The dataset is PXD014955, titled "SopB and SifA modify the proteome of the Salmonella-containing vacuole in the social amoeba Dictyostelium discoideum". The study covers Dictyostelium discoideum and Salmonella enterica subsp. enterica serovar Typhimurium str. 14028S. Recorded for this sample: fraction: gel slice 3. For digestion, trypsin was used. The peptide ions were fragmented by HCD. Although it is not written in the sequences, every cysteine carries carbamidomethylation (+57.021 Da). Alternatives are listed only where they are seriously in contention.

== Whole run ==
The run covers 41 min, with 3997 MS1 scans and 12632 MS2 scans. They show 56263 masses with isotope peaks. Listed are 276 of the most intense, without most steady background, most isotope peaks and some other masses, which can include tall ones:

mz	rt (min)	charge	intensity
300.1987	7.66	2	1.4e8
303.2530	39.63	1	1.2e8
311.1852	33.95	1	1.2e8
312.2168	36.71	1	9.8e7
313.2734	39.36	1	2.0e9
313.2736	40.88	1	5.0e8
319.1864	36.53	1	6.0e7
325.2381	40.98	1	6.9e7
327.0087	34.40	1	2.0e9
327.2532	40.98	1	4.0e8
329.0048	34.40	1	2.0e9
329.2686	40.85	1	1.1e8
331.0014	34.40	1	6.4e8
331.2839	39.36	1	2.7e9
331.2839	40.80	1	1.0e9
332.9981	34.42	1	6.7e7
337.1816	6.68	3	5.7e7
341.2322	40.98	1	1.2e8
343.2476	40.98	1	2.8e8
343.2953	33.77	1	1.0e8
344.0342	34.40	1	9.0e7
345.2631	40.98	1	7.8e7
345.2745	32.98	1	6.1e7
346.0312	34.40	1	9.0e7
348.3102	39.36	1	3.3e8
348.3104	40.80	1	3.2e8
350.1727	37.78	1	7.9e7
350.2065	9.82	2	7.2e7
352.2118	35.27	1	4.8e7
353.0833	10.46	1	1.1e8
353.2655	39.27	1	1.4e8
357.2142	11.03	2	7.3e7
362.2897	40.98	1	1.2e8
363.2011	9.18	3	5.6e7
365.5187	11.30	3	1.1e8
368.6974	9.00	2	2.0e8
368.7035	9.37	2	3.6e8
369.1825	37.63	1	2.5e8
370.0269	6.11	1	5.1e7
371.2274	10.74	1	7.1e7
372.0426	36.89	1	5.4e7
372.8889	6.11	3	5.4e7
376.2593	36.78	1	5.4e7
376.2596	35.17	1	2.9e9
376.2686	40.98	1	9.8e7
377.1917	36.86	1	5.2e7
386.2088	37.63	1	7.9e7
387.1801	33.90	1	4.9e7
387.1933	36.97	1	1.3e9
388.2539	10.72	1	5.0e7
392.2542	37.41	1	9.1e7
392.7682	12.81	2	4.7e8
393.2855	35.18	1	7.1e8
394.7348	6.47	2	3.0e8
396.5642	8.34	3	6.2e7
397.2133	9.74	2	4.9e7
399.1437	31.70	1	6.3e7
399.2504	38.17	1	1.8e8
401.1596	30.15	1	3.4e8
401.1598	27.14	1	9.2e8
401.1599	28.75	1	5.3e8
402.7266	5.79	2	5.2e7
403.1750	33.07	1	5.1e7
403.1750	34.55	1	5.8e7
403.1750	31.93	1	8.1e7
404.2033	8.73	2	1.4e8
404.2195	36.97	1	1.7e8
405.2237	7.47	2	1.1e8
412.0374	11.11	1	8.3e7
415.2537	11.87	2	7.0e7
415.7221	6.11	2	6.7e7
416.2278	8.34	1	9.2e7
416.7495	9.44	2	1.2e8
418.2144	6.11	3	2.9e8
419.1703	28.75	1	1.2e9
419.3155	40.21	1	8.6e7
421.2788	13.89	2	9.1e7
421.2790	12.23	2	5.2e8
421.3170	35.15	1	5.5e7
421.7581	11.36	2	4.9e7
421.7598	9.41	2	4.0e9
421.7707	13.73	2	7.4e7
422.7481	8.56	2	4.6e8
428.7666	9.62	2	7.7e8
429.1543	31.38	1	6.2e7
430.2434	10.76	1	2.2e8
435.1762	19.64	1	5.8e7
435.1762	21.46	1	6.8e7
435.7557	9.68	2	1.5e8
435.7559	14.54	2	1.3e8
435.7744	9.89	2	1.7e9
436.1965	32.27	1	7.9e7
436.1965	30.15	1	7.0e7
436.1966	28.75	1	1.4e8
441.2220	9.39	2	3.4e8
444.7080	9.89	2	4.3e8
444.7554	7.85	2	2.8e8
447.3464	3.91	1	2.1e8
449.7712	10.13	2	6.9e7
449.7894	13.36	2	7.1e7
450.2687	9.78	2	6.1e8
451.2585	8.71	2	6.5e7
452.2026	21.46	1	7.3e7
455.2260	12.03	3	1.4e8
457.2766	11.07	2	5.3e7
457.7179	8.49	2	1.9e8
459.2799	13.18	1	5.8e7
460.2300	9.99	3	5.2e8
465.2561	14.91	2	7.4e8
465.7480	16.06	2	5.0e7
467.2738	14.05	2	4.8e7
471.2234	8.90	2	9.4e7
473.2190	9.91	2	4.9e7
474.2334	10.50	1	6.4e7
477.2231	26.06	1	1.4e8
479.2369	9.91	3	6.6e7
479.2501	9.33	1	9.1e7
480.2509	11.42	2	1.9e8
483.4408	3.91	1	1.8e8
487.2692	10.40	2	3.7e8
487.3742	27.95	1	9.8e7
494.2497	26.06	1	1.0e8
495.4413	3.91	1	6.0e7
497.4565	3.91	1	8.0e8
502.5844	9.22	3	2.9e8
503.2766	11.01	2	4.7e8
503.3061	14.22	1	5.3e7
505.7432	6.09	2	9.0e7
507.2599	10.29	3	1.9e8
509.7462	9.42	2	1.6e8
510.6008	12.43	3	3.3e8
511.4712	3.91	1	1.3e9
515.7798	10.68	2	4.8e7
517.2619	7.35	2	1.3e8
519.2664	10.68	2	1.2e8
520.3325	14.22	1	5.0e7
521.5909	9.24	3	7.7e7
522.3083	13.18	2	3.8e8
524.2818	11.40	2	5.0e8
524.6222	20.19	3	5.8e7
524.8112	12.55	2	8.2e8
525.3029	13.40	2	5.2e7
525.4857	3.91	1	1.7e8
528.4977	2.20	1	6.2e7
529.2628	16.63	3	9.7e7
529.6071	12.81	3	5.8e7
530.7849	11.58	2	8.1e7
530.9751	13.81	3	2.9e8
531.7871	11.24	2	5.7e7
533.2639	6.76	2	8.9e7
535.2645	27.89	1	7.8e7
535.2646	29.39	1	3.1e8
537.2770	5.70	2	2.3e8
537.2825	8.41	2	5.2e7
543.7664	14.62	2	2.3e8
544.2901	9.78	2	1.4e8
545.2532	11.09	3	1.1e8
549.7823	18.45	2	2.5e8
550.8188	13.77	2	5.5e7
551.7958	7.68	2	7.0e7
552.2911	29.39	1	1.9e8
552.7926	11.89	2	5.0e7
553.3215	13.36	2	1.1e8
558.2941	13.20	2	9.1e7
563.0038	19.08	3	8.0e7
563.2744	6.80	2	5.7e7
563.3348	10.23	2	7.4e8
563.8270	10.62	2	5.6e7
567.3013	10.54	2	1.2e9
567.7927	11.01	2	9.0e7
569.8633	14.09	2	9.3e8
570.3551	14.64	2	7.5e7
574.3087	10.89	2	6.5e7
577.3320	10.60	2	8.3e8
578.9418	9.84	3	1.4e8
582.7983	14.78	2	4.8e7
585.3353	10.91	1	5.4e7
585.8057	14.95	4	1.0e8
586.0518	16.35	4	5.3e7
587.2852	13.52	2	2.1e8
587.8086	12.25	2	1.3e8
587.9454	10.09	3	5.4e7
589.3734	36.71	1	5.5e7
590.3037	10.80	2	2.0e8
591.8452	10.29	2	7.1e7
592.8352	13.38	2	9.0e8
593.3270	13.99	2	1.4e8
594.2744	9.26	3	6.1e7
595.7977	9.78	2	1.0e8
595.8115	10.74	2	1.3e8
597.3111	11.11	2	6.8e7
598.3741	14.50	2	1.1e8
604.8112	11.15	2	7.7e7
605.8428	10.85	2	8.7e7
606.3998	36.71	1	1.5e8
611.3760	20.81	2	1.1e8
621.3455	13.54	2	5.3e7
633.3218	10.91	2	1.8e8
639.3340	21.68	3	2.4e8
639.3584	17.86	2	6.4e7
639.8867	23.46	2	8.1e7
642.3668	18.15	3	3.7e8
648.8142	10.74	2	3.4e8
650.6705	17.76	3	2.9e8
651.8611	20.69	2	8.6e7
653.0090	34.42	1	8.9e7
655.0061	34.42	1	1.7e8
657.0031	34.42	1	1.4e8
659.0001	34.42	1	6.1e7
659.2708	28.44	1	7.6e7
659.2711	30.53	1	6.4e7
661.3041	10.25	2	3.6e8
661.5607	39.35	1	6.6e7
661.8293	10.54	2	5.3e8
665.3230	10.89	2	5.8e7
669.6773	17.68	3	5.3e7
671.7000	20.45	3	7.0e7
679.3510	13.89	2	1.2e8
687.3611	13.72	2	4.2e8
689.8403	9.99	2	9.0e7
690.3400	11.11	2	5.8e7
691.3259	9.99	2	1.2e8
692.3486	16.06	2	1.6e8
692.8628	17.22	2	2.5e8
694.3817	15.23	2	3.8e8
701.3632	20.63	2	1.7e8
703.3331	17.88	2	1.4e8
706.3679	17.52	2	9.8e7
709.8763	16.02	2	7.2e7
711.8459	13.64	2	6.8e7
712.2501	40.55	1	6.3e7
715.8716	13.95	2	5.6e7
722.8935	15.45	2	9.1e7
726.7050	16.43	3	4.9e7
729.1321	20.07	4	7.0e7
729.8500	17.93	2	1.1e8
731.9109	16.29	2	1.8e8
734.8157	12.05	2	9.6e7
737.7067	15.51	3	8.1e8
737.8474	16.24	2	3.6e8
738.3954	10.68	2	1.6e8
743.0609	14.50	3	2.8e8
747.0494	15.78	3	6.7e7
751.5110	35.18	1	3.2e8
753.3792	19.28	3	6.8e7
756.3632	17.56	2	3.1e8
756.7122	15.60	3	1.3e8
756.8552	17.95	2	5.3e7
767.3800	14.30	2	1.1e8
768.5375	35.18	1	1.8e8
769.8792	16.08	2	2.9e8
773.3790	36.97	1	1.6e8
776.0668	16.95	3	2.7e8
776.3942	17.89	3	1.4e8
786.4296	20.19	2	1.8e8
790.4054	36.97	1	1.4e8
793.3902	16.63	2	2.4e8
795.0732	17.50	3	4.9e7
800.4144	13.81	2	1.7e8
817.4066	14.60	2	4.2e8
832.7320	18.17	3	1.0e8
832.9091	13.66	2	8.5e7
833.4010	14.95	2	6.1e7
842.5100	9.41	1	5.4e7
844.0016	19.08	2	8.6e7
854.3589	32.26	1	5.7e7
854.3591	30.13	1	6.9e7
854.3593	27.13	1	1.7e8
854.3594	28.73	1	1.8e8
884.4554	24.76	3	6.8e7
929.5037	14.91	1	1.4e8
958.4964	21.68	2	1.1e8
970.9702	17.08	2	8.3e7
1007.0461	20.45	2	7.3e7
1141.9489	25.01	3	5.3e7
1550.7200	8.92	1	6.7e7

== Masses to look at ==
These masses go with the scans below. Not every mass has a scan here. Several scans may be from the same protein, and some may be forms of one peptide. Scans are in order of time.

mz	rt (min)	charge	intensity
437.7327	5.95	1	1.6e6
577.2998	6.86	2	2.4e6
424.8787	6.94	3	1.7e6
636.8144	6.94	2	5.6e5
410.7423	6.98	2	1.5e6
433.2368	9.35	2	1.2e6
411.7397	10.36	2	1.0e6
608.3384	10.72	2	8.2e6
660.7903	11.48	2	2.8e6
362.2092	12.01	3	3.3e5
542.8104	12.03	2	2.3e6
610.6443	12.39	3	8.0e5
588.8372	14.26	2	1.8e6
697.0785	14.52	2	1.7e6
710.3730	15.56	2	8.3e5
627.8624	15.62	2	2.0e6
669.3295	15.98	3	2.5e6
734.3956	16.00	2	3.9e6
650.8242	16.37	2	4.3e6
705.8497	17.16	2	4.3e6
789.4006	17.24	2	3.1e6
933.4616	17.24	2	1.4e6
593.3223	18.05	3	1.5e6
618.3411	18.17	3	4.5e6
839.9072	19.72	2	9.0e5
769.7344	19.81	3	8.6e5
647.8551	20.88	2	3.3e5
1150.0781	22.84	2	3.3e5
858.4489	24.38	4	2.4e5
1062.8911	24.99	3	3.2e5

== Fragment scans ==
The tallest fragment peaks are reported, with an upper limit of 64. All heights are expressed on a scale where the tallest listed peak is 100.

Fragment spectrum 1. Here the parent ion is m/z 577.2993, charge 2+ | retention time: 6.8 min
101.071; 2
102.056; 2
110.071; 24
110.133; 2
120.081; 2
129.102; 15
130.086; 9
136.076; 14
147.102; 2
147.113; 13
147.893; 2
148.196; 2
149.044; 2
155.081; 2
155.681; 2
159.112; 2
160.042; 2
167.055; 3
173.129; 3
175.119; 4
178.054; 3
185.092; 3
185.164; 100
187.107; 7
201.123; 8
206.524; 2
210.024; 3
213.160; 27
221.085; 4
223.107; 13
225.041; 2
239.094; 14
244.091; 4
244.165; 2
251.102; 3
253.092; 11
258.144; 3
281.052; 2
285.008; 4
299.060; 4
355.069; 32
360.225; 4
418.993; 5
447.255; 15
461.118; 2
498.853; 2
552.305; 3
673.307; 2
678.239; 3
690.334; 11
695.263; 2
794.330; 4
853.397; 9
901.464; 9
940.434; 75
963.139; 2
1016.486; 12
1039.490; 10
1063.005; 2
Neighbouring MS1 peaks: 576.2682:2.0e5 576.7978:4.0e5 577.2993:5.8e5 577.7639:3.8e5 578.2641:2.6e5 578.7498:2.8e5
Top candidate: IVSYNESNVK picked at isotope +1
How sure: 0.99
Not ruled out: none in contention
Matched peaks: 102.056 is imm E, 129.102 is y1-H2O, 130.086 is y1-NH3, 136.076 is imm Y, 147.113 is y1, 159.112 is internal-VS-CO, 185.164 is a2, 187.107 is internal-VS, 213.160 is b2, 223.107 is internal-SY-CO, 244.091 is internal-NE, 251.102 is internal-SY, 360.225 is y3, 447.255 is y4, 673.307 is y6-NH3, 690.334 is y6, 853.397 is y7, 940.434 is y8, 1039.490 is y9

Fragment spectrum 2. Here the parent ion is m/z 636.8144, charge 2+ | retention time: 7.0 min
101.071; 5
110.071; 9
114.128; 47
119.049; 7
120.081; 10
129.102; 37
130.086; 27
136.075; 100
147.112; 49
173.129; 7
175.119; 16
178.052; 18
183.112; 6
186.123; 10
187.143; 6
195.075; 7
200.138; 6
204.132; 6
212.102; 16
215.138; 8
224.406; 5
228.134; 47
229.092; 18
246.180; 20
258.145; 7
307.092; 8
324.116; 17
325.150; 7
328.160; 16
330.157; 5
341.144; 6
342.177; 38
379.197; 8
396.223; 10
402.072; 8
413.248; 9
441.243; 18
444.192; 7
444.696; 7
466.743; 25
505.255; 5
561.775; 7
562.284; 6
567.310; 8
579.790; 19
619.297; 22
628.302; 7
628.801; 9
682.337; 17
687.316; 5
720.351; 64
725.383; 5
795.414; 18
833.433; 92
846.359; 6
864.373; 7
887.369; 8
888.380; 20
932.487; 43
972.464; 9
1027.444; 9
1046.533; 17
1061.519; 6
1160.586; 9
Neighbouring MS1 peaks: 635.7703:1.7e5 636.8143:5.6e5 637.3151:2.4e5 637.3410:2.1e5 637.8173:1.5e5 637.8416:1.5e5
Top candidate: NPEHLDSAYVK
How sure: 0.99
Not ruled out: none in contention
Matched peaks: 110.071 is imm H, 129.102 is y1-H2O, 130.086 is y1-NH3, 136.075 is imm Y, 147.112 is y1, 195.075 is b2-NH3, 212.102 is b2, 246.180 is y2, 324.116 is b3-NH3, 341.144 is b3, 466.743 is y8²⁺, 567.310 is y5, 579.790 is y10²⁺, 628.302 is p-NH3²⁺, 628.801 is p-NH3²⁺ iso1, 682.337 is y6, 795.414 is y7, 846.359 is b8-H2O, 864.373 is b8, 932.487 is y8, 1027.444 is b9, 1061.519 is y9

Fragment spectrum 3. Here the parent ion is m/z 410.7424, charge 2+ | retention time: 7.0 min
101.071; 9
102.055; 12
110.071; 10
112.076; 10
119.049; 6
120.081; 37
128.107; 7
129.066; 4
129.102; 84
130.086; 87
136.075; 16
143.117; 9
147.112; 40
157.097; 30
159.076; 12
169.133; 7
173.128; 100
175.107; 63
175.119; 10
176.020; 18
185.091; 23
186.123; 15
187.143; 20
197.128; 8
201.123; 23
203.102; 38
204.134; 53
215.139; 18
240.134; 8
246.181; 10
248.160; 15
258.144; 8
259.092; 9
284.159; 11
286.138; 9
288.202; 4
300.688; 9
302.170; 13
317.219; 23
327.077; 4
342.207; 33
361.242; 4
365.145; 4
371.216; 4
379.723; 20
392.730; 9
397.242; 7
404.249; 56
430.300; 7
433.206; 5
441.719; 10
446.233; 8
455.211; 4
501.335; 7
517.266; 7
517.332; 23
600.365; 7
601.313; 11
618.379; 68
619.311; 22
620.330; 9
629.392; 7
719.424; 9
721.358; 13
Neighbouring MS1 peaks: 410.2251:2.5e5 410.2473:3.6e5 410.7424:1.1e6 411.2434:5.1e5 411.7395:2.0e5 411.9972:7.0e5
Top candidate: TTTISIGK
How sure: 0.99
Not ruled out: none in contention
Matched peaks: 129.102 is y1-H2O, 130.086 is y1-NH3, 147.112 is y1, 173.128 is internal-IS-CO, 175.107 is a2, 185.091 is b2-H2O, 186.123 is y2-H2O, 187.143 is internal-TI-CO, 197.128 is internal-TI-H2O, 201.123 is internal-IS, 203.102 is b2, 204.134 is y2, 215.139 is internal-TI, 240.134 is internal-SIG-H2O, 258.144 is internal-SIG, 284.159 is internal-TIS-H2O, 286.138 is b3-H2O, 300.688 is y6-H2O²⁺, 302.170 is internal-TIS, 317.219 is y3, 404.249 is y4, 517.332 is y5, 600.365 is y6-H2O, 618.379 is y6, 719.424 is y7

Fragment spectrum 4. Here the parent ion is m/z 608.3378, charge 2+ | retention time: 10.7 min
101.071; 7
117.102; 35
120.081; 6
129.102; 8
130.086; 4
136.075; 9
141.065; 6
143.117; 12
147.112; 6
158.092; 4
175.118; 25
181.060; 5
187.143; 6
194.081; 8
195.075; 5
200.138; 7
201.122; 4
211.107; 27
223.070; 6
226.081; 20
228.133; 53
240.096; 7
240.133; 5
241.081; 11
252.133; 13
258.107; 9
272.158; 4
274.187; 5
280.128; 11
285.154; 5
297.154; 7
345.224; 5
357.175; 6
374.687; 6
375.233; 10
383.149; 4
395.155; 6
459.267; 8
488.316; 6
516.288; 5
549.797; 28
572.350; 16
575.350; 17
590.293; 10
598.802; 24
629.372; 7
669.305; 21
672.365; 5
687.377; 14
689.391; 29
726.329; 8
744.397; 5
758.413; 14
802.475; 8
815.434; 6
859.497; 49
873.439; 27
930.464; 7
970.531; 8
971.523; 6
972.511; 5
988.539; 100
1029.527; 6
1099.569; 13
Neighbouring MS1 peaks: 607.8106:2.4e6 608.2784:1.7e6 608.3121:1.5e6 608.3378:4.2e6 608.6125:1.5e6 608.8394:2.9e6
Top candidate: VQEGLNSLTVR
How sure: 0.99
Not ruled out: none in contention
Matched peaks: 101.071 is imm Q, 158.092 is y1-NH3, 175.118 is y1, 200.138 is a2, 201.122 is internal-SL, 211.107 is b2-NH3, 228.133 is b2, 240.096 is internal-QE-H2O, 258.107 is internal-QE, 274.187 is y2, 285.154 is internal-GLN, 357.175 is b3, 375.233 is y3, 488.316 is y4, 549.797 is y10-H2O²⁺, 575.350 is y5, 672.365 is y6-NH3, 689.391 is y6, 802.475 is y7, 859.497 is y8, 970.531 is y9-H2O, 988.539 is y9, 1099.569 is y10-NH3

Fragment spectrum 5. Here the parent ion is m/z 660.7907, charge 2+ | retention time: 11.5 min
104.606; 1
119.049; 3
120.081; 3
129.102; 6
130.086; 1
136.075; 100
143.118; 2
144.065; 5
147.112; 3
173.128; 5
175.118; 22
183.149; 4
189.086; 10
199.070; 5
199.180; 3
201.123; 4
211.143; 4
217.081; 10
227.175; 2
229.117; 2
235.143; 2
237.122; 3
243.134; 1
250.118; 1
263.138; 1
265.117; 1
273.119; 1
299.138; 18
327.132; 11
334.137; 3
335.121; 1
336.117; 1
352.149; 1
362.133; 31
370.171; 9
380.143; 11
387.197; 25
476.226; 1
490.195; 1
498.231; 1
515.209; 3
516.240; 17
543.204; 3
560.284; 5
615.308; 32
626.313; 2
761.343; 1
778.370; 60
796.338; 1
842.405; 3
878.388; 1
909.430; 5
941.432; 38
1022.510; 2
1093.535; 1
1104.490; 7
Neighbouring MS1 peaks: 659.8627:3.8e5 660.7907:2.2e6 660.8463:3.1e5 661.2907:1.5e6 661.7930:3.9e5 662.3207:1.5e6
Top candidate: DTYYYVEPDR
How sure: 0.99
Not ruled out: none in contention
Matched peaks: 136.075 is imm Y, 175.118 is y1, 189.086 is a2, 199.070 is b2-H2O, 201.123 is internal-VE-CO, 217.081 is b2, 229.117 is internal-VE, 235.143 is internal-YV-CO, 237.122 is internal-TY-CO, 263.138 is internal-YV, 265.117 is internal-TY, 273.119 is y2-NH3, 299.138 is internal-YY-CO, 327.132 is internal-YY, 352.149 is a3, 362.133 is b3-H2O, 370.171 is y3-NH3, 380.143 is b3, 387.197 is y3, 490.195 is internal-YYY, 498.231 is y4-H2O, 515.209 is a4, 516.240 is y4, 543.204 is b4, 615.308 is y5, 761.343 is y6-NH3, 778.370 is y6, 941.432 is y7, 1104.490 is y8

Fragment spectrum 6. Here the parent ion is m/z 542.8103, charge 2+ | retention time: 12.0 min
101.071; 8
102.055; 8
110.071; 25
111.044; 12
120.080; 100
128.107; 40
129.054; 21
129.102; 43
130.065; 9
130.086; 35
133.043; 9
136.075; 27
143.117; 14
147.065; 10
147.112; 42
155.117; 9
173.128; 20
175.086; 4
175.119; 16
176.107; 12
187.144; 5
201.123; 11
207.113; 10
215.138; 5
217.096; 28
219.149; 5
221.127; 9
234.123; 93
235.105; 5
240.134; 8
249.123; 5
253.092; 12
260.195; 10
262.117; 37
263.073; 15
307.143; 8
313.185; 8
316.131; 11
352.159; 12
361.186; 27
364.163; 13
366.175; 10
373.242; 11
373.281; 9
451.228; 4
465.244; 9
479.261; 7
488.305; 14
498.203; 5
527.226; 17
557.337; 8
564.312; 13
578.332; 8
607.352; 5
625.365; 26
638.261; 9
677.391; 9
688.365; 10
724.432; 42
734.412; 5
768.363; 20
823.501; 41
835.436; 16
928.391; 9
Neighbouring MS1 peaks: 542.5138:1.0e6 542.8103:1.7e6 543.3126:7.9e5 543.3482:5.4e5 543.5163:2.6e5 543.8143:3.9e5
Top candidate: NFVVHDLLK
How sure: 0.99
Not ruled out: none in contention
Matched peaks: 110.071 is imm H, 120.080 is imm F, 129.102 is y1-H2O, 130.086 is y1-NH3, 147.112 is y1, 234.123 is a2, 253.092 is internal-HD, 260.195 is y2, 262.117 is b2, 313.185 is y5²⁺, 352.159 is internal-VHD, 361.186 is b3, 366.175 is internal-HDL, 373.281 is y3, 451.228 is internal-VVHD, 465.244 is internal-VHDL, 479.261 is internal-HDLL, 488.305 is y4, 607.352 is y5-H2O, 625.365 is y5, 724.432 is y6, 823.501 is y7

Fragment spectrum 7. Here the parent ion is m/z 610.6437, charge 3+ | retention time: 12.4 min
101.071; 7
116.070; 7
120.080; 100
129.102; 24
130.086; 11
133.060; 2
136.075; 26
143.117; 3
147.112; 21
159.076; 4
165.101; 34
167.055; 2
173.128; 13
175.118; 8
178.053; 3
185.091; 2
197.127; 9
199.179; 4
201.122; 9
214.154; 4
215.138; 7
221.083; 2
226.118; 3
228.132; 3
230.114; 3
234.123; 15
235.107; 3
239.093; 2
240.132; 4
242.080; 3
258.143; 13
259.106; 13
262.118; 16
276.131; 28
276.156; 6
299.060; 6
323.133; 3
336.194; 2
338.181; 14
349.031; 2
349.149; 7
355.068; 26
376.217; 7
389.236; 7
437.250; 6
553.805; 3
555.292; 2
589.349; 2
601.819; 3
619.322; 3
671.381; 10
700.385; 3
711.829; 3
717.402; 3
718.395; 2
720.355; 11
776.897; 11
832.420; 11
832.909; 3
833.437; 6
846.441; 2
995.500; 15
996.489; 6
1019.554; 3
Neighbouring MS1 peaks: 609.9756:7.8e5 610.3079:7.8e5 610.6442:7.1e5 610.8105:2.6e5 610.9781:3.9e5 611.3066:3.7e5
Top candidate: FQISDNKYDQSIIEK picked at isotope +2
How sure: 0.99
Not ruled out: none in contention
Matched peaks: 101.071 is imm Q, 120.080 is imm F, 129.102 is y1-H2O, 130.086 is y1-NH3, 136.075 is imm Y, 147.112 is y1, 173.128 is internal-IS-CO, 201.122 is internal-IS, 258.143 is y2-H2O, 259.106 is b2-NH3, 276.131 is b2, 276.156 is y2, 389.236 is y3, 589.349 is y5, 619.322 is y10²⁺, 700.385 is y6-NH3, 711.829 is b12-NH3²⁺, 717.402 is y6, 720.355 is b12²⁺, 776.897 is b13²⁺, 832.420 is y14-NH3²⁺, 832.909 is b14-NH3²⁺, 995.500 is y8, 996.489 is b8

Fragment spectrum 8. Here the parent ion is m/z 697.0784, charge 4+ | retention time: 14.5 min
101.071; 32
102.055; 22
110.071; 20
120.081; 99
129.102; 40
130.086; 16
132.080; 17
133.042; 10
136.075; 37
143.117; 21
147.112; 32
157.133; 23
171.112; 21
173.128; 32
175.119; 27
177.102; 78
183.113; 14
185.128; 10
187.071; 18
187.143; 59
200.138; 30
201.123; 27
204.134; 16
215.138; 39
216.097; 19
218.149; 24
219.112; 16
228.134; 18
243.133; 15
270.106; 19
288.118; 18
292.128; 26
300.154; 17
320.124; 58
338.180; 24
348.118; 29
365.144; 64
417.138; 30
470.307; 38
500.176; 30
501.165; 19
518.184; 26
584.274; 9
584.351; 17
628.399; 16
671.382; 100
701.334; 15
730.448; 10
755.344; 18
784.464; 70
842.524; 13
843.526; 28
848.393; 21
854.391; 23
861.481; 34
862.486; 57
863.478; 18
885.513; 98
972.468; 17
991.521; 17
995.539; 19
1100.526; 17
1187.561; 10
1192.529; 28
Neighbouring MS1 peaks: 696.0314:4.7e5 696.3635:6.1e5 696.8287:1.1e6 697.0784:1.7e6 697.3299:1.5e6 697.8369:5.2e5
Top candidate: TVHFQSFTEPTAFVSEQTYHNDAK picked at isotope +1
How sure: 0.90
Not ruled out: none in contention
Matched peaks: 101.071 is imm Q, 102.055 is imm E, 110.071 is imm H, 120.081 is imm F, 129.102 is y1-H2O, 130.086 is y1-NH3, 136.075 is imm Y, 147.112 is y1, 173.128 is a2, 183.113 is b2-H2O, 200.138 is y2-H2O, 201.123 is b2, 218.149 is y2, 243.133 is b4²⁺, 338.180 is b3, 584.274 is y5, 755.344 is y13²⁺, 848.393 is y7, 854.391 is y15²⁺, 1192.529 is y10

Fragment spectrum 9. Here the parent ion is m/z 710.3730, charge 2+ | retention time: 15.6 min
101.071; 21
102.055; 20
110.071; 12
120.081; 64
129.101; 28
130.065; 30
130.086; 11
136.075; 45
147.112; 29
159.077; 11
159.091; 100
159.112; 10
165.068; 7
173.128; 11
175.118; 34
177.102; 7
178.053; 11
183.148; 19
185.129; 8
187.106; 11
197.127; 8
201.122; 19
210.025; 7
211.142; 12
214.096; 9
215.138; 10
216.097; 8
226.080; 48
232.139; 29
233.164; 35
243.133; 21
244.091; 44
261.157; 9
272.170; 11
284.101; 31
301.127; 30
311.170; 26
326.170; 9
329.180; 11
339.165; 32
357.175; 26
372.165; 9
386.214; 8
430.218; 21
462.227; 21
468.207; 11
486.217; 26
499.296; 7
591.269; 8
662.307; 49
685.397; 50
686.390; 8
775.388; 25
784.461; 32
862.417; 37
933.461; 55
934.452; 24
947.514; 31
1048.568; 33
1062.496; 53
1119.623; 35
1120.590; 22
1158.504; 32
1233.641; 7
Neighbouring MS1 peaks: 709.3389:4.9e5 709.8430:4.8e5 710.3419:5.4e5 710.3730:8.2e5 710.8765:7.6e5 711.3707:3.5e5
Top candidate: WNATYVSVLNPR
How sure: 0.99
Not ruled out: none in contention
Matched peaks: 136.075 is imm Y, 159.091 is imm W, 175.118 is y1, 272.170 is y2, 284.101 is b2-NH3, 301.127 is b2, 372.165 is b3, 386.214 is y3, 499.296 is y4, 685.397 is y6, 784.461 is y7, 947.514 is y8, 1048.568 is y9, 1119.623 is y10, 1233.641 is y11

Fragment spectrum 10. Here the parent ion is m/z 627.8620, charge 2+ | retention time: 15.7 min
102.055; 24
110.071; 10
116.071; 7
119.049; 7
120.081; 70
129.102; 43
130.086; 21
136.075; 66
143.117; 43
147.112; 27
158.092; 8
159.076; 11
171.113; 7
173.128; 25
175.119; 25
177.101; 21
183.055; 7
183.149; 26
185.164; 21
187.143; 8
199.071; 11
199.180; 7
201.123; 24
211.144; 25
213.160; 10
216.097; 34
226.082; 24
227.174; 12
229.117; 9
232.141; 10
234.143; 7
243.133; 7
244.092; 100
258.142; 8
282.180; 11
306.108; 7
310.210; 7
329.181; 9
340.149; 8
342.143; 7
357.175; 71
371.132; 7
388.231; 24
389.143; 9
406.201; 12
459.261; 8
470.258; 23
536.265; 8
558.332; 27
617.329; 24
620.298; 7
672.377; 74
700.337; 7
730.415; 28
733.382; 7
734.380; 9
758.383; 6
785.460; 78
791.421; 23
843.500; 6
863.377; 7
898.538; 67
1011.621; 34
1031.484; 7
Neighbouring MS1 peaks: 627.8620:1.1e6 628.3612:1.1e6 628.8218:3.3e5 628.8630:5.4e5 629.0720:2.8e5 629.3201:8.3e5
Top candidate: NELLINGLGVGR
How sure: 0.99
Not ruled out: none in contention
Matched peaks: 102.055 is imm E, 143.117 is internal-GL-CO, 158.092 is y1-NH3, 171.113 is internal-GL, 175.119 is y1, 199.180 is internal-LL-CO, 216.097 is a2, 226.082 is b2-H2O, 227.174 is internal-LL, 232.141 is y2, 243.133 is internal-EL, 244.092 is b2, 329.181 is a3, 340.149 is b3-NH3, 357.175 is b3, 388.231 is y4, 470.258 is b4, 558.332 is y6, 672.377 is y7, 785.460 is y8, 898.538 is y9, 1011.621 is y10

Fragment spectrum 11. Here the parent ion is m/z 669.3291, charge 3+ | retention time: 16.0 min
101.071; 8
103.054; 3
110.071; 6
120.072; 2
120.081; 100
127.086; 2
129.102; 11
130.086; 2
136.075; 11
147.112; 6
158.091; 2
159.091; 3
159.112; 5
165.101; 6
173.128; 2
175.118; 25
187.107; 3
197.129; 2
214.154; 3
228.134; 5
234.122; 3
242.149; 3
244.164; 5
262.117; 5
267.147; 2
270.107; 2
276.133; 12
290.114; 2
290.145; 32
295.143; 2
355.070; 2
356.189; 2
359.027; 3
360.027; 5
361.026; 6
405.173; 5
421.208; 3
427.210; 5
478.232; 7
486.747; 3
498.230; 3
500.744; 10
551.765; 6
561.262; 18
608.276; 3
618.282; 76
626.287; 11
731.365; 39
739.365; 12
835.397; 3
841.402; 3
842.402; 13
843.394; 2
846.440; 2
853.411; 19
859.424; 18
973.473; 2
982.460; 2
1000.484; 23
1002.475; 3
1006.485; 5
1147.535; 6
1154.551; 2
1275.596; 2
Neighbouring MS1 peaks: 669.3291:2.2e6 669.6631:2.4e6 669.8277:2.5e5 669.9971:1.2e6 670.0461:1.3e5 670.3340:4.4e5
Top candidate: SVSHSQINFFQLGGVDDR
How sure: 0.99
Not ruled out: none in contention
Matched peaks: 101.071 is imm Q, 110.071 is imm H, 120.081 is imm F, 158.091 is y1-NH3, 159.112 is a2, 175.118 is y1, 187.107 is b2, 214.154 is internal-QI-CO, 228.134 is internal-IN, 234.122 is internal-NF-CO, 242.149 is internal-QI, 262.117 is internal-NF, 267.147 is internal-FF-CO, 276.133 is internal-FQ, 290.145 is y2, 295.143 is internal-FF, 356.189 is internal-QIN, 405.173 is y3, 421.208 is y8-H2O²⁺, 427.210 is b8²⁺, 498.230 is b5, 500.744 is b9²⁺, 561.262 is y5, 608.276 is b6-H2O, 618.282 is y6, 626.287 is b6, 731.365 is y7, 739.365 is b7, 835.397 is b8-H2O, 841.402 is y8-H2O, 842.402 is y8-NH3, 853.411 is b8, 859.424 is y8, 982.460 is b9-H2O, 1000.484 is b9, 1006.485 is y9, 1147.535 is b10, 1275.596 is b11

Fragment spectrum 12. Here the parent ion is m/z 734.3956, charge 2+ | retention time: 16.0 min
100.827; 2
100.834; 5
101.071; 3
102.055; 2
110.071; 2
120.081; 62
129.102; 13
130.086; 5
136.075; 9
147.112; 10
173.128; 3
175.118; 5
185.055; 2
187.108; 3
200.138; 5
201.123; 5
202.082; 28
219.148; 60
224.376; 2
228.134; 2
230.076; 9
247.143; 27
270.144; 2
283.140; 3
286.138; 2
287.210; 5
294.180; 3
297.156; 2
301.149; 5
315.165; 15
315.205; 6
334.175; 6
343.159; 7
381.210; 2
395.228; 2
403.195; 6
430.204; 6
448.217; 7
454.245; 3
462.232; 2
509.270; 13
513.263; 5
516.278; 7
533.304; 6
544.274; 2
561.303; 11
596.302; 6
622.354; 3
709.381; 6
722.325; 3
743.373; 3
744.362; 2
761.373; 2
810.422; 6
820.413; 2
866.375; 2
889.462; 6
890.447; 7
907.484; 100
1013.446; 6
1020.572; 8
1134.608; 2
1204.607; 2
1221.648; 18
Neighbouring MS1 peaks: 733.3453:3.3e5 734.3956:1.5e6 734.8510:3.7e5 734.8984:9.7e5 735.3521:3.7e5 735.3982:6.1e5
Top candidate: FVSNLPTSLNTFK
How sure: 0.99
Not ruled out: none in contention
Matched peaks: 120.081 is imm F, 129.102 is y1-H2O, 130.086 is y1-NH3, 147.112 is y1, 173.128 is internal-SL-CO, 187.108 is internal-VS, 200.138 is internal-NL-CO, 201.123 is internal-SL, 202.082 is internal-SN, 219.148 is a2, 228.134 is internal-NL, 247.143 is b2, 283.140 is internal-VSN-H2O, 286.138 is internal-PTS, 294.180 is y2, 297.156 is internal-SNL-H2O, 301.149 is internal-VSN, 315.165 is internal-SNL, 334.175 is b3, 395.228 is y3, 430.204 is b4-H2O, 448.217 is b4, 454.245 is y8²⁺, 509.270 is y4, 513.263 is internal-PTSLN, 533.304 is a5, 544.274 is b5-NH3, 561.303 is b5, 622.354 is y5, 709.381 is y6, 907.484 is y8, 1020.572 is y9, 1134.608 is y10, 1204.607 is y11-NH3, 1221.648 is y11

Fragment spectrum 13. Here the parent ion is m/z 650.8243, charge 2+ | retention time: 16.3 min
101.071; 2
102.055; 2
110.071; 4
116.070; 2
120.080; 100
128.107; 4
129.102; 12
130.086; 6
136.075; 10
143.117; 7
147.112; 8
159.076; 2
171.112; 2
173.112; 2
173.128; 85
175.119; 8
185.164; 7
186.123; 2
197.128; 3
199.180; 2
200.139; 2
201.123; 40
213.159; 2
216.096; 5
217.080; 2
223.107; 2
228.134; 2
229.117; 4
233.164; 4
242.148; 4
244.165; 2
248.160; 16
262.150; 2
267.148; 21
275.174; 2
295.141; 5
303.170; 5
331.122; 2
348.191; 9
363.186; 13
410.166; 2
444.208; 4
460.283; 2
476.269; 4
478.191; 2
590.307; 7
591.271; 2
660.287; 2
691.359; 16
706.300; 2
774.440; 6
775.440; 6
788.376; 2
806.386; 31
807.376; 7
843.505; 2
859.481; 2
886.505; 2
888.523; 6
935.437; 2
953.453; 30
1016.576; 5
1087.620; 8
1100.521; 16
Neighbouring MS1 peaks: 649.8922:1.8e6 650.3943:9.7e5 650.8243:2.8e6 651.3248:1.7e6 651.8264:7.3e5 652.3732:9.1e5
Top candidate: SLFFDTNIDTK
How sure: 0.99
Not ruled out: none in contention
Matched peaks: 120.080 is imm F, 129.102 is y1-H2O, 130.086 is y1-NH3, 147.112 is y1, 173.128 is a2, 200.139 is internal-NI-CO, 201.123 is b2, 216.096 is internal-TN, 217.080 is internal-DT, 228.134 is internal-NI, 229.117 is internal-ID, 248.160 is y2, 267.148 is internal-FF-CO, 295.141 is internal-FF, 331.122 is internal-DTN, 348.191 is b3, 363.186 is y3, 444.208 is internal-DTNI, 476.269 is y4, 478.191 is internal-FDTN, 590.307 is y5, 691.359 is y6, 788.376 is y7-H2O, 806.386 is y7, 935.437 is y8-H2O, 953.453 is y8, 1100.521 is y9

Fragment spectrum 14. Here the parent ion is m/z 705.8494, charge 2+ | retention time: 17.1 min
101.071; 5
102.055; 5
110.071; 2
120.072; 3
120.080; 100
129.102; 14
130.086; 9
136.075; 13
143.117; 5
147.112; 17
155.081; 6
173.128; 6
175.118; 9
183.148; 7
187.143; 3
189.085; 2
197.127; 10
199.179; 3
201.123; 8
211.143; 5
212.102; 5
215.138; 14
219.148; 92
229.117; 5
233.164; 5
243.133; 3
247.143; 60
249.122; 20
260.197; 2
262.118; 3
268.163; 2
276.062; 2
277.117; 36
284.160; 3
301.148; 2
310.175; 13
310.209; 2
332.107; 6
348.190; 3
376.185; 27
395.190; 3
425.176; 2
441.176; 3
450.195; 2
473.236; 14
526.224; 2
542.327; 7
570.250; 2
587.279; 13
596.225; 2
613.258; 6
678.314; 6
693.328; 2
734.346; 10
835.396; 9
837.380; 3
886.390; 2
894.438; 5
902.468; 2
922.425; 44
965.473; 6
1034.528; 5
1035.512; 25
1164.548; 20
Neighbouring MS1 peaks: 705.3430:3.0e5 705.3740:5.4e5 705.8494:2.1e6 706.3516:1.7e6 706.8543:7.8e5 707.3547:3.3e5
Top candidate: VFEISTFNYYK
How sure: 0.99
Not ruled out: none in contention
Matched peaks: 102.055 is imm E, 120.080 is imm F, 129.102 is y1-H2O, 130.086 is y1-NH3, 136.075 is imm Y, 147.112 is y1, 173.128 is internal-IS-CO, 189.085 is internal-ST, 201.123 is internal-IS, 215.138 is internal-EI-CO, 219.148 is a2, 243.133 is internal-EI, 247.143 is b2, 249.122 is internal-TF, 262.118 is internal-FN, 277.117 is internal-FE, 310.175 is y2, 348.190 is a3, 376.185 is b3, 425.176 is internal-FNY, 441.176 is internal-NYY, 450.195 is internal-STFN, 473.236 is y3, 526.224 is internal-TFNY, 570.250 is y4-NH3, 587.279 is y4, 734.346 is y5, 835.396 is y6, 922.425 is y7, 1035.512 is y8, 1164.548 is y9

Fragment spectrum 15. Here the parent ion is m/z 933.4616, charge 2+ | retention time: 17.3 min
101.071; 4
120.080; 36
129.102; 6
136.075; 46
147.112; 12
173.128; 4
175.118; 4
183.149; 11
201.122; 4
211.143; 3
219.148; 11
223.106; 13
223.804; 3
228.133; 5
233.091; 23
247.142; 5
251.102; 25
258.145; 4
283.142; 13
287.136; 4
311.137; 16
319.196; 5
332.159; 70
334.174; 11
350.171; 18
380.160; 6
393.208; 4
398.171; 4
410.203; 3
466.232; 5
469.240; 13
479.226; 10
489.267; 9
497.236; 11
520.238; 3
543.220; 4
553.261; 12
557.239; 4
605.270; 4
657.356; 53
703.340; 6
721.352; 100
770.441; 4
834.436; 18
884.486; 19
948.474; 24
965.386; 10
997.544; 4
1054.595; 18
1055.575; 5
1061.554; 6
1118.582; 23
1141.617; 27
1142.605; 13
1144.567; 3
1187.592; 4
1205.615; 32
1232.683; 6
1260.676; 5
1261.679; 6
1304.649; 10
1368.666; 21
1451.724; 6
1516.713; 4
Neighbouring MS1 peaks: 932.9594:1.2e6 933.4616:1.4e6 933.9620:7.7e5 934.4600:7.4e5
Top candidate: YSVFYSGLNLPASM(ox)TAK picked at isotope +1
How sure: 0.99
Not ruled out: none in contention
Matched peaks: 120.080 is imm F, 129.102 is y1-H2O, 136.075 is imm Y, 147.112 is y1, 183.149 is internal-LP-CO, 201.122 is y2-NH3, 211.143 is internal-LP, 219.148 is internal-VF-CO, 223.106 is a2, 228.133 is internal-LN, 233.091 is b2-H2O, 247.142 is internal-VF, 251.102 is b2, 258.145 is internal-SGL, 283.142 is internal-FY-CO, 311.137 is internal-FY, 319.196 is y3, 332.159 is b3-H2O, 334.174 is internal-SVF, 350.171 is b3, 380.160 is internal-FYS-H2O, 398.171 is internal-FYS, 410.203 is internal-VFY, 466.232 is y4, 469.240 is a4, 479.226 is b4-H2O, 489.267 is y5-CH4SO, 497.236 is b4, 553.261 is y5, 657.356 is y7-CH4SO, 703.340 is y7-H2O, 721.352 is y7, 770.441 is y8-CH4SO, 834.436 is y8, 948.474 is y9, 1061.554 is y10, 1118.582 is y11, 1141.617 is y12-CH4SO, 1144.567 is b10, 1187.592 is y12-H2O, 1205.615 is y12, 1368.666 is y13

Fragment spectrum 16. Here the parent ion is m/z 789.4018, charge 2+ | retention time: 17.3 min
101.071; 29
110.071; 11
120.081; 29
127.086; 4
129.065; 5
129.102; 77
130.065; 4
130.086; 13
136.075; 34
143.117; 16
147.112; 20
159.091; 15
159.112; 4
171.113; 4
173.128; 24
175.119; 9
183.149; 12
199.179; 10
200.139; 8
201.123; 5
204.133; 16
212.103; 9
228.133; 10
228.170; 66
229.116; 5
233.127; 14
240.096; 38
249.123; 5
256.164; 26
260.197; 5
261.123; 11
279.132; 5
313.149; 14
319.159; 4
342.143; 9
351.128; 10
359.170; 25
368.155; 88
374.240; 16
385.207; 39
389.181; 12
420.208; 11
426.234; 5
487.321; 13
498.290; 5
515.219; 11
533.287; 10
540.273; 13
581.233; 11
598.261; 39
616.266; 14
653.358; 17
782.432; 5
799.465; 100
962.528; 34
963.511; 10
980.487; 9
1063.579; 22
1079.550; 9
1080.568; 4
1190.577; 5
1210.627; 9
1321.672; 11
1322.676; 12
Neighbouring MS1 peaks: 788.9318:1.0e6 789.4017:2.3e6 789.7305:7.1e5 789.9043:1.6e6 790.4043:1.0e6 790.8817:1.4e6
Top candidate: (pyro)-QQQFTYPSQINIK
How sure: 0.99
Not ruled out: none in contention
Matched peaks: 101.071 is imm Q, 120.081 is imm F, 129.102 is y1-H2O, 130.086 is y1-NH3, 136.075 is imm Y, 147.112 is y1, 200.139 is internal-IN-CO, 212.103 is a2, 228.133 is internal-IN, 233.127 is internal-YP-CO, 240.096 is b2, 249.123 is internal-FT, 260.197 is y2, 261.123 is internal-YP, 313.149 is internal-PSQ, 351.128 is b3-NH3, 368.155 is b3, 374.240 is y3, 426.234 is internal-PSQI, 487.321 is y4, 515.219 is b4, 540.273 is internal-PSQIN, 598.261 is b5-H2O, 616.266 is b5, 653.358 is internal-PSQINI, 782.432 is y7-NH3, 799.465 is y7, 962.528 is y8, 1063.579 is y9, 1210.627 is y10, 1321.672 is y11-NH3, 1322.676 is y11-NH3 iso1

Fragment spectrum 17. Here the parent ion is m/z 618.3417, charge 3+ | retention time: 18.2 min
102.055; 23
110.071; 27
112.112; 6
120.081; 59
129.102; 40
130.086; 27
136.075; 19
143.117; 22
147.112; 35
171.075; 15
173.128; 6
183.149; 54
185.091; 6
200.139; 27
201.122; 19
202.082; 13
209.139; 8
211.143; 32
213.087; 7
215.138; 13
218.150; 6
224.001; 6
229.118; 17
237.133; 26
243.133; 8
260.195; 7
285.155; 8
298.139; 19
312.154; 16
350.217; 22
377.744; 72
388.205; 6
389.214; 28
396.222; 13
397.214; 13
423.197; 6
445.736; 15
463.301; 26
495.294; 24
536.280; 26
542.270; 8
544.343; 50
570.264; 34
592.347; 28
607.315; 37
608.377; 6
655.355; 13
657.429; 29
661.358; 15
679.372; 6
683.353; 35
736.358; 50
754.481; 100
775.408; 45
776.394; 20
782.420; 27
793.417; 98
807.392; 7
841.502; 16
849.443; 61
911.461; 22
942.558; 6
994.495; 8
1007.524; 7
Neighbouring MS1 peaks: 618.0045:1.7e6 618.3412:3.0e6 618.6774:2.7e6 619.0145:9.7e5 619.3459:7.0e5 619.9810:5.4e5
Top candidate: GDLHFIVETSPIGQVIK
How sure: 0.99
Not ruled out: none in contention
Matched peaks: 102.055 is imm E, 110.071 is imm H, 120.081 is imm F, 129.102 is y1-H2O, 130.086 is y1-NH3, 147.112 is y1, 260.195 is y2, 285.155 is internal-GQV, 377.744 is y7²⁺, 396.222 is internal-PIGQ, 423.197 is b4, 495.294 is internal-PIGQV, 542.270 is a5, 544.343 is y5, 570.264 is b5, 608.377 is internal-PIGQVI, 655.355 is a6, 657.429 is y6, 683.353 is b6, 754.481 is y7, 782.420 is b7, 841.502 is y8, 911.461 is b8, 942.558 is y9, 994.495 is b9-H2O
Further peaks fit a co-eluting peptide: HVILESNPLLEAFGNAK, charge 3, m/z 618.00; its peaks: 218.150 is y2, 237.133 is b2, 350.217 is b3, 389.214 is y4, 463.301 is b4, 536.280 is y5, 592.347 is b5, 607.315 is y6, 679.372 is b6, 736.358 is y7, 793.417 is b7, 849.443 is y8

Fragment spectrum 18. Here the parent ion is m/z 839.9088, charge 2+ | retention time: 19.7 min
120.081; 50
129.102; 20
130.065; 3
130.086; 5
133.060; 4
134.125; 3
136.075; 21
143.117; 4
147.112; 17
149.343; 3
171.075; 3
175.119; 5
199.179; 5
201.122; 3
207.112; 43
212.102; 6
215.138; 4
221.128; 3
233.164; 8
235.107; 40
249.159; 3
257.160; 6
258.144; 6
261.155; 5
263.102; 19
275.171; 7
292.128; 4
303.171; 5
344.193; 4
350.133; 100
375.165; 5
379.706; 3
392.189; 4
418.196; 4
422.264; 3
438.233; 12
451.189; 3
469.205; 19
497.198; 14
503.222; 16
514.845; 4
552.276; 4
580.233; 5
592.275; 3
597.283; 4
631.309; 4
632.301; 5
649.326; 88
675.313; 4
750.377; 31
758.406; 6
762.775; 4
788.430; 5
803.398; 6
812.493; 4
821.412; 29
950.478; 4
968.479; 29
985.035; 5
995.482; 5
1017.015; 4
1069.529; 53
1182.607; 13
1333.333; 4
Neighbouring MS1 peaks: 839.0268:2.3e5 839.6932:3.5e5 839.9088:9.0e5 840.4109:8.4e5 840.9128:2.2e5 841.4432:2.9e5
Top candidate: SFDFITFATPNYQK
How sure: 0.99
Not ruled out: none in contention
Matched peaks: 120.081 is imm F, 129.102 is y1-H2O, 130.086 is y1-NH3, 136.075 is imm Y, 147.112 is y1, 207.112 is a2, 212.102 is internal-PN, 215.138 is internal-IT, 235.107 is b2, 257.160 is y2-H2O, 258.144 is y2-NH3, 263.102 is internal-FD, 275.171 is y2, 292.128 is internal-YQ, 350.133 is b3, 375.165 is internal-PNY, 438.233 is y3, 469.205 is a4, 497.198 is b4, 503.222 is internal-PNYQ, 552.276 is y4, 592.275 is b5-H2O, 632.301 is y5-NH3, 649.326 is y5, 750.377 is y6, 803.398 is y7-H2O, 821.412 is y7, 950.478 is y8-H2O, 968.479 is y8, 1069.529 is y9, 1182.607 is y10

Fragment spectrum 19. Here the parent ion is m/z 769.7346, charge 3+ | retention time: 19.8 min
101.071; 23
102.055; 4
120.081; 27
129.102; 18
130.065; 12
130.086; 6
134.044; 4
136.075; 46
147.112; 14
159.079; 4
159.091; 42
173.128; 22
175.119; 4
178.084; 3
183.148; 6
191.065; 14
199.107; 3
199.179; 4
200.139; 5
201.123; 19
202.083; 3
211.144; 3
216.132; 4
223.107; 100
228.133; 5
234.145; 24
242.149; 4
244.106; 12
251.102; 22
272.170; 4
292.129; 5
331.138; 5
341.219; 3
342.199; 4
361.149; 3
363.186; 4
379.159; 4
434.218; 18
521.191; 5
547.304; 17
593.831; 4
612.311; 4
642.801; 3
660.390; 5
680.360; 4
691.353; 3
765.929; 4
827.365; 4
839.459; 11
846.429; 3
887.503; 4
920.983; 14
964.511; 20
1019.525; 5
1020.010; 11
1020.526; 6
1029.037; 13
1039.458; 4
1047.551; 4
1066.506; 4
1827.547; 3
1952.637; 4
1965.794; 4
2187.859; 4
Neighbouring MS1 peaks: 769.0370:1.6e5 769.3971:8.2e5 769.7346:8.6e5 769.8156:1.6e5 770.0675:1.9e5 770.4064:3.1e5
Top candidate: SYQSYFRPNYLNLILAESK picked at isotope +1
How sure: 0.99
Not ruled out: none in contention
Matched peaks: 101.071 is imm Q, 102.055 is imm E, 120.081 is imm F, 129.102 is y1-H2O, 130.086 is y1-NH3, 136.075 is imm Y, 147.112 is y1, 200.139 is internal-LN-CO, 216.132 is y2-H2O, 223.107 is a2, 228.133 is internal-LN, 234.145 is y2, 251.102 is b2, 292.129 is internal-YQ, 361.149 is b3-H2O, 363.186 is y3, 379.159 is b3, 434.218 is y4, 547.304 is y5, 660.390 is y6, 765.929 is y13²⁺, 839.459 is y14²⁺, 887.503 is y8, 920.983 is y15²⁺, 964.511 is y16²⁺, 1019.525 is y17-H2O²⁺, 1020.010 is y17-NH3²⁺

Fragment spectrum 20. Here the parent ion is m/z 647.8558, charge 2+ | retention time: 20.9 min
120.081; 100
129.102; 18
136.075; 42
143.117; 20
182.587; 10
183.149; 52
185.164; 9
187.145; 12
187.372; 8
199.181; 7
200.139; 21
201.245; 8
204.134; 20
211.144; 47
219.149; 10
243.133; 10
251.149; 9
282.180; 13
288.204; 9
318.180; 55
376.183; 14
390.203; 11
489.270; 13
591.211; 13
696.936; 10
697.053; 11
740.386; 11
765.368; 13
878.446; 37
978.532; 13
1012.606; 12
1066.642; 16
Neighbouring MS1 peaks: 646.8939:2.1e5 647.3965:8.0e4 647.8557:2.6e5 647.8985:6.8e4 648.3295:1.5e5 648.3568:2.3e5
Top candidate: GIFVIEFIGN(deam)GK
How sure: 0.99
Not ruled out: none in contention
Matched peaks: 120.081 is imm F, 129.102 is y1-H2O, 143.117 is a2, 204.134 is y2, 243.133 is internal-IE, 318.180 is b3, 376.183 is y4, 390.203 is internal-IEF, 489.270 is y5, 765.368 is y7, 878.446 is y8

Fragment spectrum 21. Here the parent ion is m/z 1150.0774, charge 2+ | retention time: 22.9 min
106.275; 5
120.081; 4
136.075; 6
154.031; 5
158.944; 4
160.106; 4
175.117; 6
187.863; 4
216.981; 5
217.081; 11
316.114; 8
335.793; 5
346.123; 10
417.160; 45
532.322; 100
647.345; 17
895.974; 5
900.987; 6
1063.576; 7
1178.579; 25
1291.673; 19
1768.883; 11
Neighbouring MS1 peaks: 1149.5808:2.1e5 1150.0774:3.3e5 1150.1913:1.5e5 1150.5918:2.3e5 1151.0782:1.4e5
Top candidate: TDEAISYNLLDTTTIDPIFR picked at isotope +1
How sure: 0.90
Not ruled out: none in contention
Matched peaks: 120.081 is imm F, 136.075 is imm Y, 175.117 is y1, 217.081 is b2, 316.114 is internal-DEA, 346.123 is b3, 417.160 is b4, 532.322 is y4, 647.345 is y5, 1063.576 is y9, 1178.579 is y10, 1291.673 is y11, 1768.883 is y15

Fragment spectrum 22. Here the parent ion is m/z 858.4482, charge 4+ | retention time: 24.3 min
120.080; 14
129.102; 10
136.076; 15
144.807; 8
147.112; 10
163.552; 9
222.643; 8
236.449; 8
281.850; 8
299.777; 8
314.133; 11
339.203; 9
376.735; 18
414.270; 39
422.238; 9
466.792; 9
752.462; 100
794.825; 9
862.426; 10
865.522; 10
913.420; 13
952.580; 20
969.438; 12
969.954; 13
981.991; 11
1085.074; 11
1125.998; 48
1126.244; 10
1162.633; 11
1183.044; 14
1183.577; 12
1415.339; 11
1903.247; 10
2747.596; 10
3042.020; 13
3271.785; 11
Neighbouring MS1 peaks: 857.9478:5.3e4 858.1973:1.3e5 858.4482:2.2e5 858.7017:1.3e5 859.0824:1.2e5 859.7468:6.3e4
Top candidate: DKFGSDIVNTFDIAHYNPTDIISLPLQPLGK picked at isotope +2
How sure: 0.20
Not ruled out: DKFGSDIVNTFDIAHYN(deam)PTDIISLPLQPLGK picked at isotope +1, probability 0.20; DKFGSDIVN(deam)TFDIAHYNPTDIISLPLQPLGK picked at isotope +1, probability 0.20
Matched peaks (best match): 120.080 is imm F, 129.102 is y1-H2O, 136.076 is imm Y, 147.112 is y1, 314.133 is internal-PTD, 339.203 is internal-PLQ, 376.735 is y7²⁺, 414.270 is y4, 752.462 is y7, 862.426 is b8, 952.580 is y9

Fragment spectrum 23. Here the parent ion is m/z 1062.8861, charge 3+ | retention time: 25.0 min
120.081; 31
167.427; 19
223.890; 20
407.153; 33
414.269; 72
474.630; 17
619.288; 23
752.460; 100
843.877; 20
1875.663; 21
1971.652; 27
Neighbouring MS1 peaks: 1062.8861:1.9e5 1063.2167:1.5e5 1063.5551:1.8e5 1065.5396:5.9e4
Top candidate: FGSDIVNTFDIAHYNPTDIISLPLQPLGK picked at isotope +1
How sure: 0.30
Not ruled out: FGSDIVNTFDIAHYN(deam)PTDIISLPLQPLGK, probability 0.15; FGSDIVN(deam)TFDIAHYNPTDIISLPLQPLGK, probability 0.15
Matched peaks (best match): 120.081 is imm F, 407.153 is b4, 414.269 is y4, 752.460 is y7

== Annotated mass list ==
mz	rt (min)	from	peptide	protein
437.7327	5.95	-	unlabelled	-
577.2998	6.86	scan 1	IVSYNESNVK picked at isotope +1	abpF
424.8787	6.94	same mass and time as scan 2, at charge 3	NPEHLDSAYVK	abpF
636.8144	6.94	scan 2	NPEHLDSAYVK	abpF
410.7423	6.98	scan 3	TTTISIGK	PH domain-containing protein (Q86JG3)
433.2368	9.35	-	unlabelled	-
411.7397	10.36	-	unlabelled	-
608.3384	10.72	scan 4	VQEGLNSLTVR	abpF
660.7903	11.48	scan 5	DTYYYVEPDR	abpF
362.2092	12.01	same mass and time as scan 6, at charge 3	NFVVHDLLK	abpF
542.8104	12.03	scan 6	NFVVHDLLK	abpF
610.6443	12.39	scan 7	FQISDNKYDQSIIEK picked at isotope +2	abpF
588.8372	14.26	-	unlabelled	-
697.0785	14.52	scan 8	TVHFQSFTEPTAFVSEQTYHNDAK picked at isotope +1	PH domain-containing protein (Q86JG3)
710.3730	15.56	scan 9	WNATYVSVLNPR	PH domain-containing protein (Q86JG3)
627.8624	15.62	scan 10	NELLINGLGVGR	abpF
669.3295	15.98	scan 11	SVSHSQINFFQLGGVDDR	abpF
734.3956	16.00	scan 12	FVSNLPTSLNTFK	abpF
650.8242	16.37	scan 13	SLFFDTNIDTK	abpF
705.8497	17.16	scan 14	VFEISTFNYYK	abpF
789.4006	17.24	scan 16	(pyro)-QQQFTYPSQINIK	abpF
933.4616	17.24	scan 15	YSVFYSGLNLPASM(ox)TAK picked at isotope +1	PH domain-containing protein (Q86JG3)
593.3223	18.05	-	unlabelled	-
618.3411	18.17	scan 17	GDLHFIVETSPIGQVIK	abpF
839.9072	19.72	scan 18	SFDFITFATPNYQK	PH domain-containing protein (Q86JG3)
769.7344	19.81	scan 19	SYQSYFRPNYLNLILAESK picked at isotope +1	abpF
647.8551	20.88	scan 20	GIFVIEFIGN(deam)GK	abpF
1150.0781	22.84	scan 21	TDEAISYNLLDTTTIDPIFR picked at isotope +1	PH domain-containing protein (Q86JG3)
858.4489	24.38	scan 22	DKFGSDIVNTFDIAHYNPTDIISLPLQPLGK picked at isotope +2 (only a guess)	PH domain-containing protein (Q86JG3), if the peptide is right
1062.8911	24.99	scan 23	FGSDIVNTFDIAHYNPTDIISLPLQPLGK picked at isotope +1 (only a guess)	PH domain-containing protein (Q86JG3), if the peptide is right

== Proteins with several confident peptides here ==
- Scans 1, 2, 4, 5, 6, 7, 10, 11, 12, 13, 14, 16, 17, 19 and 20: 15 peptides of Actin-binding protein F (abpF, Q54ET6). These scans cover residues 260-270, 302-314, 324-338, 345-354, 399-417, 479-489, 537-548, 557-573, 719-729, 850-862, 877-903, 912-923 and 960-980 of its 2364 residues.
- Scans 3, 8, 9, 15, 18 and 21: 6 peptides of PH domain-containing protein (DDB_G0271552, Q86JG3). These scans cover residues 100-107, 320-343, 401-420, 449-460, 569-582 and 739-755 of its 761 residues. Scans 22 and 23 may belong here too.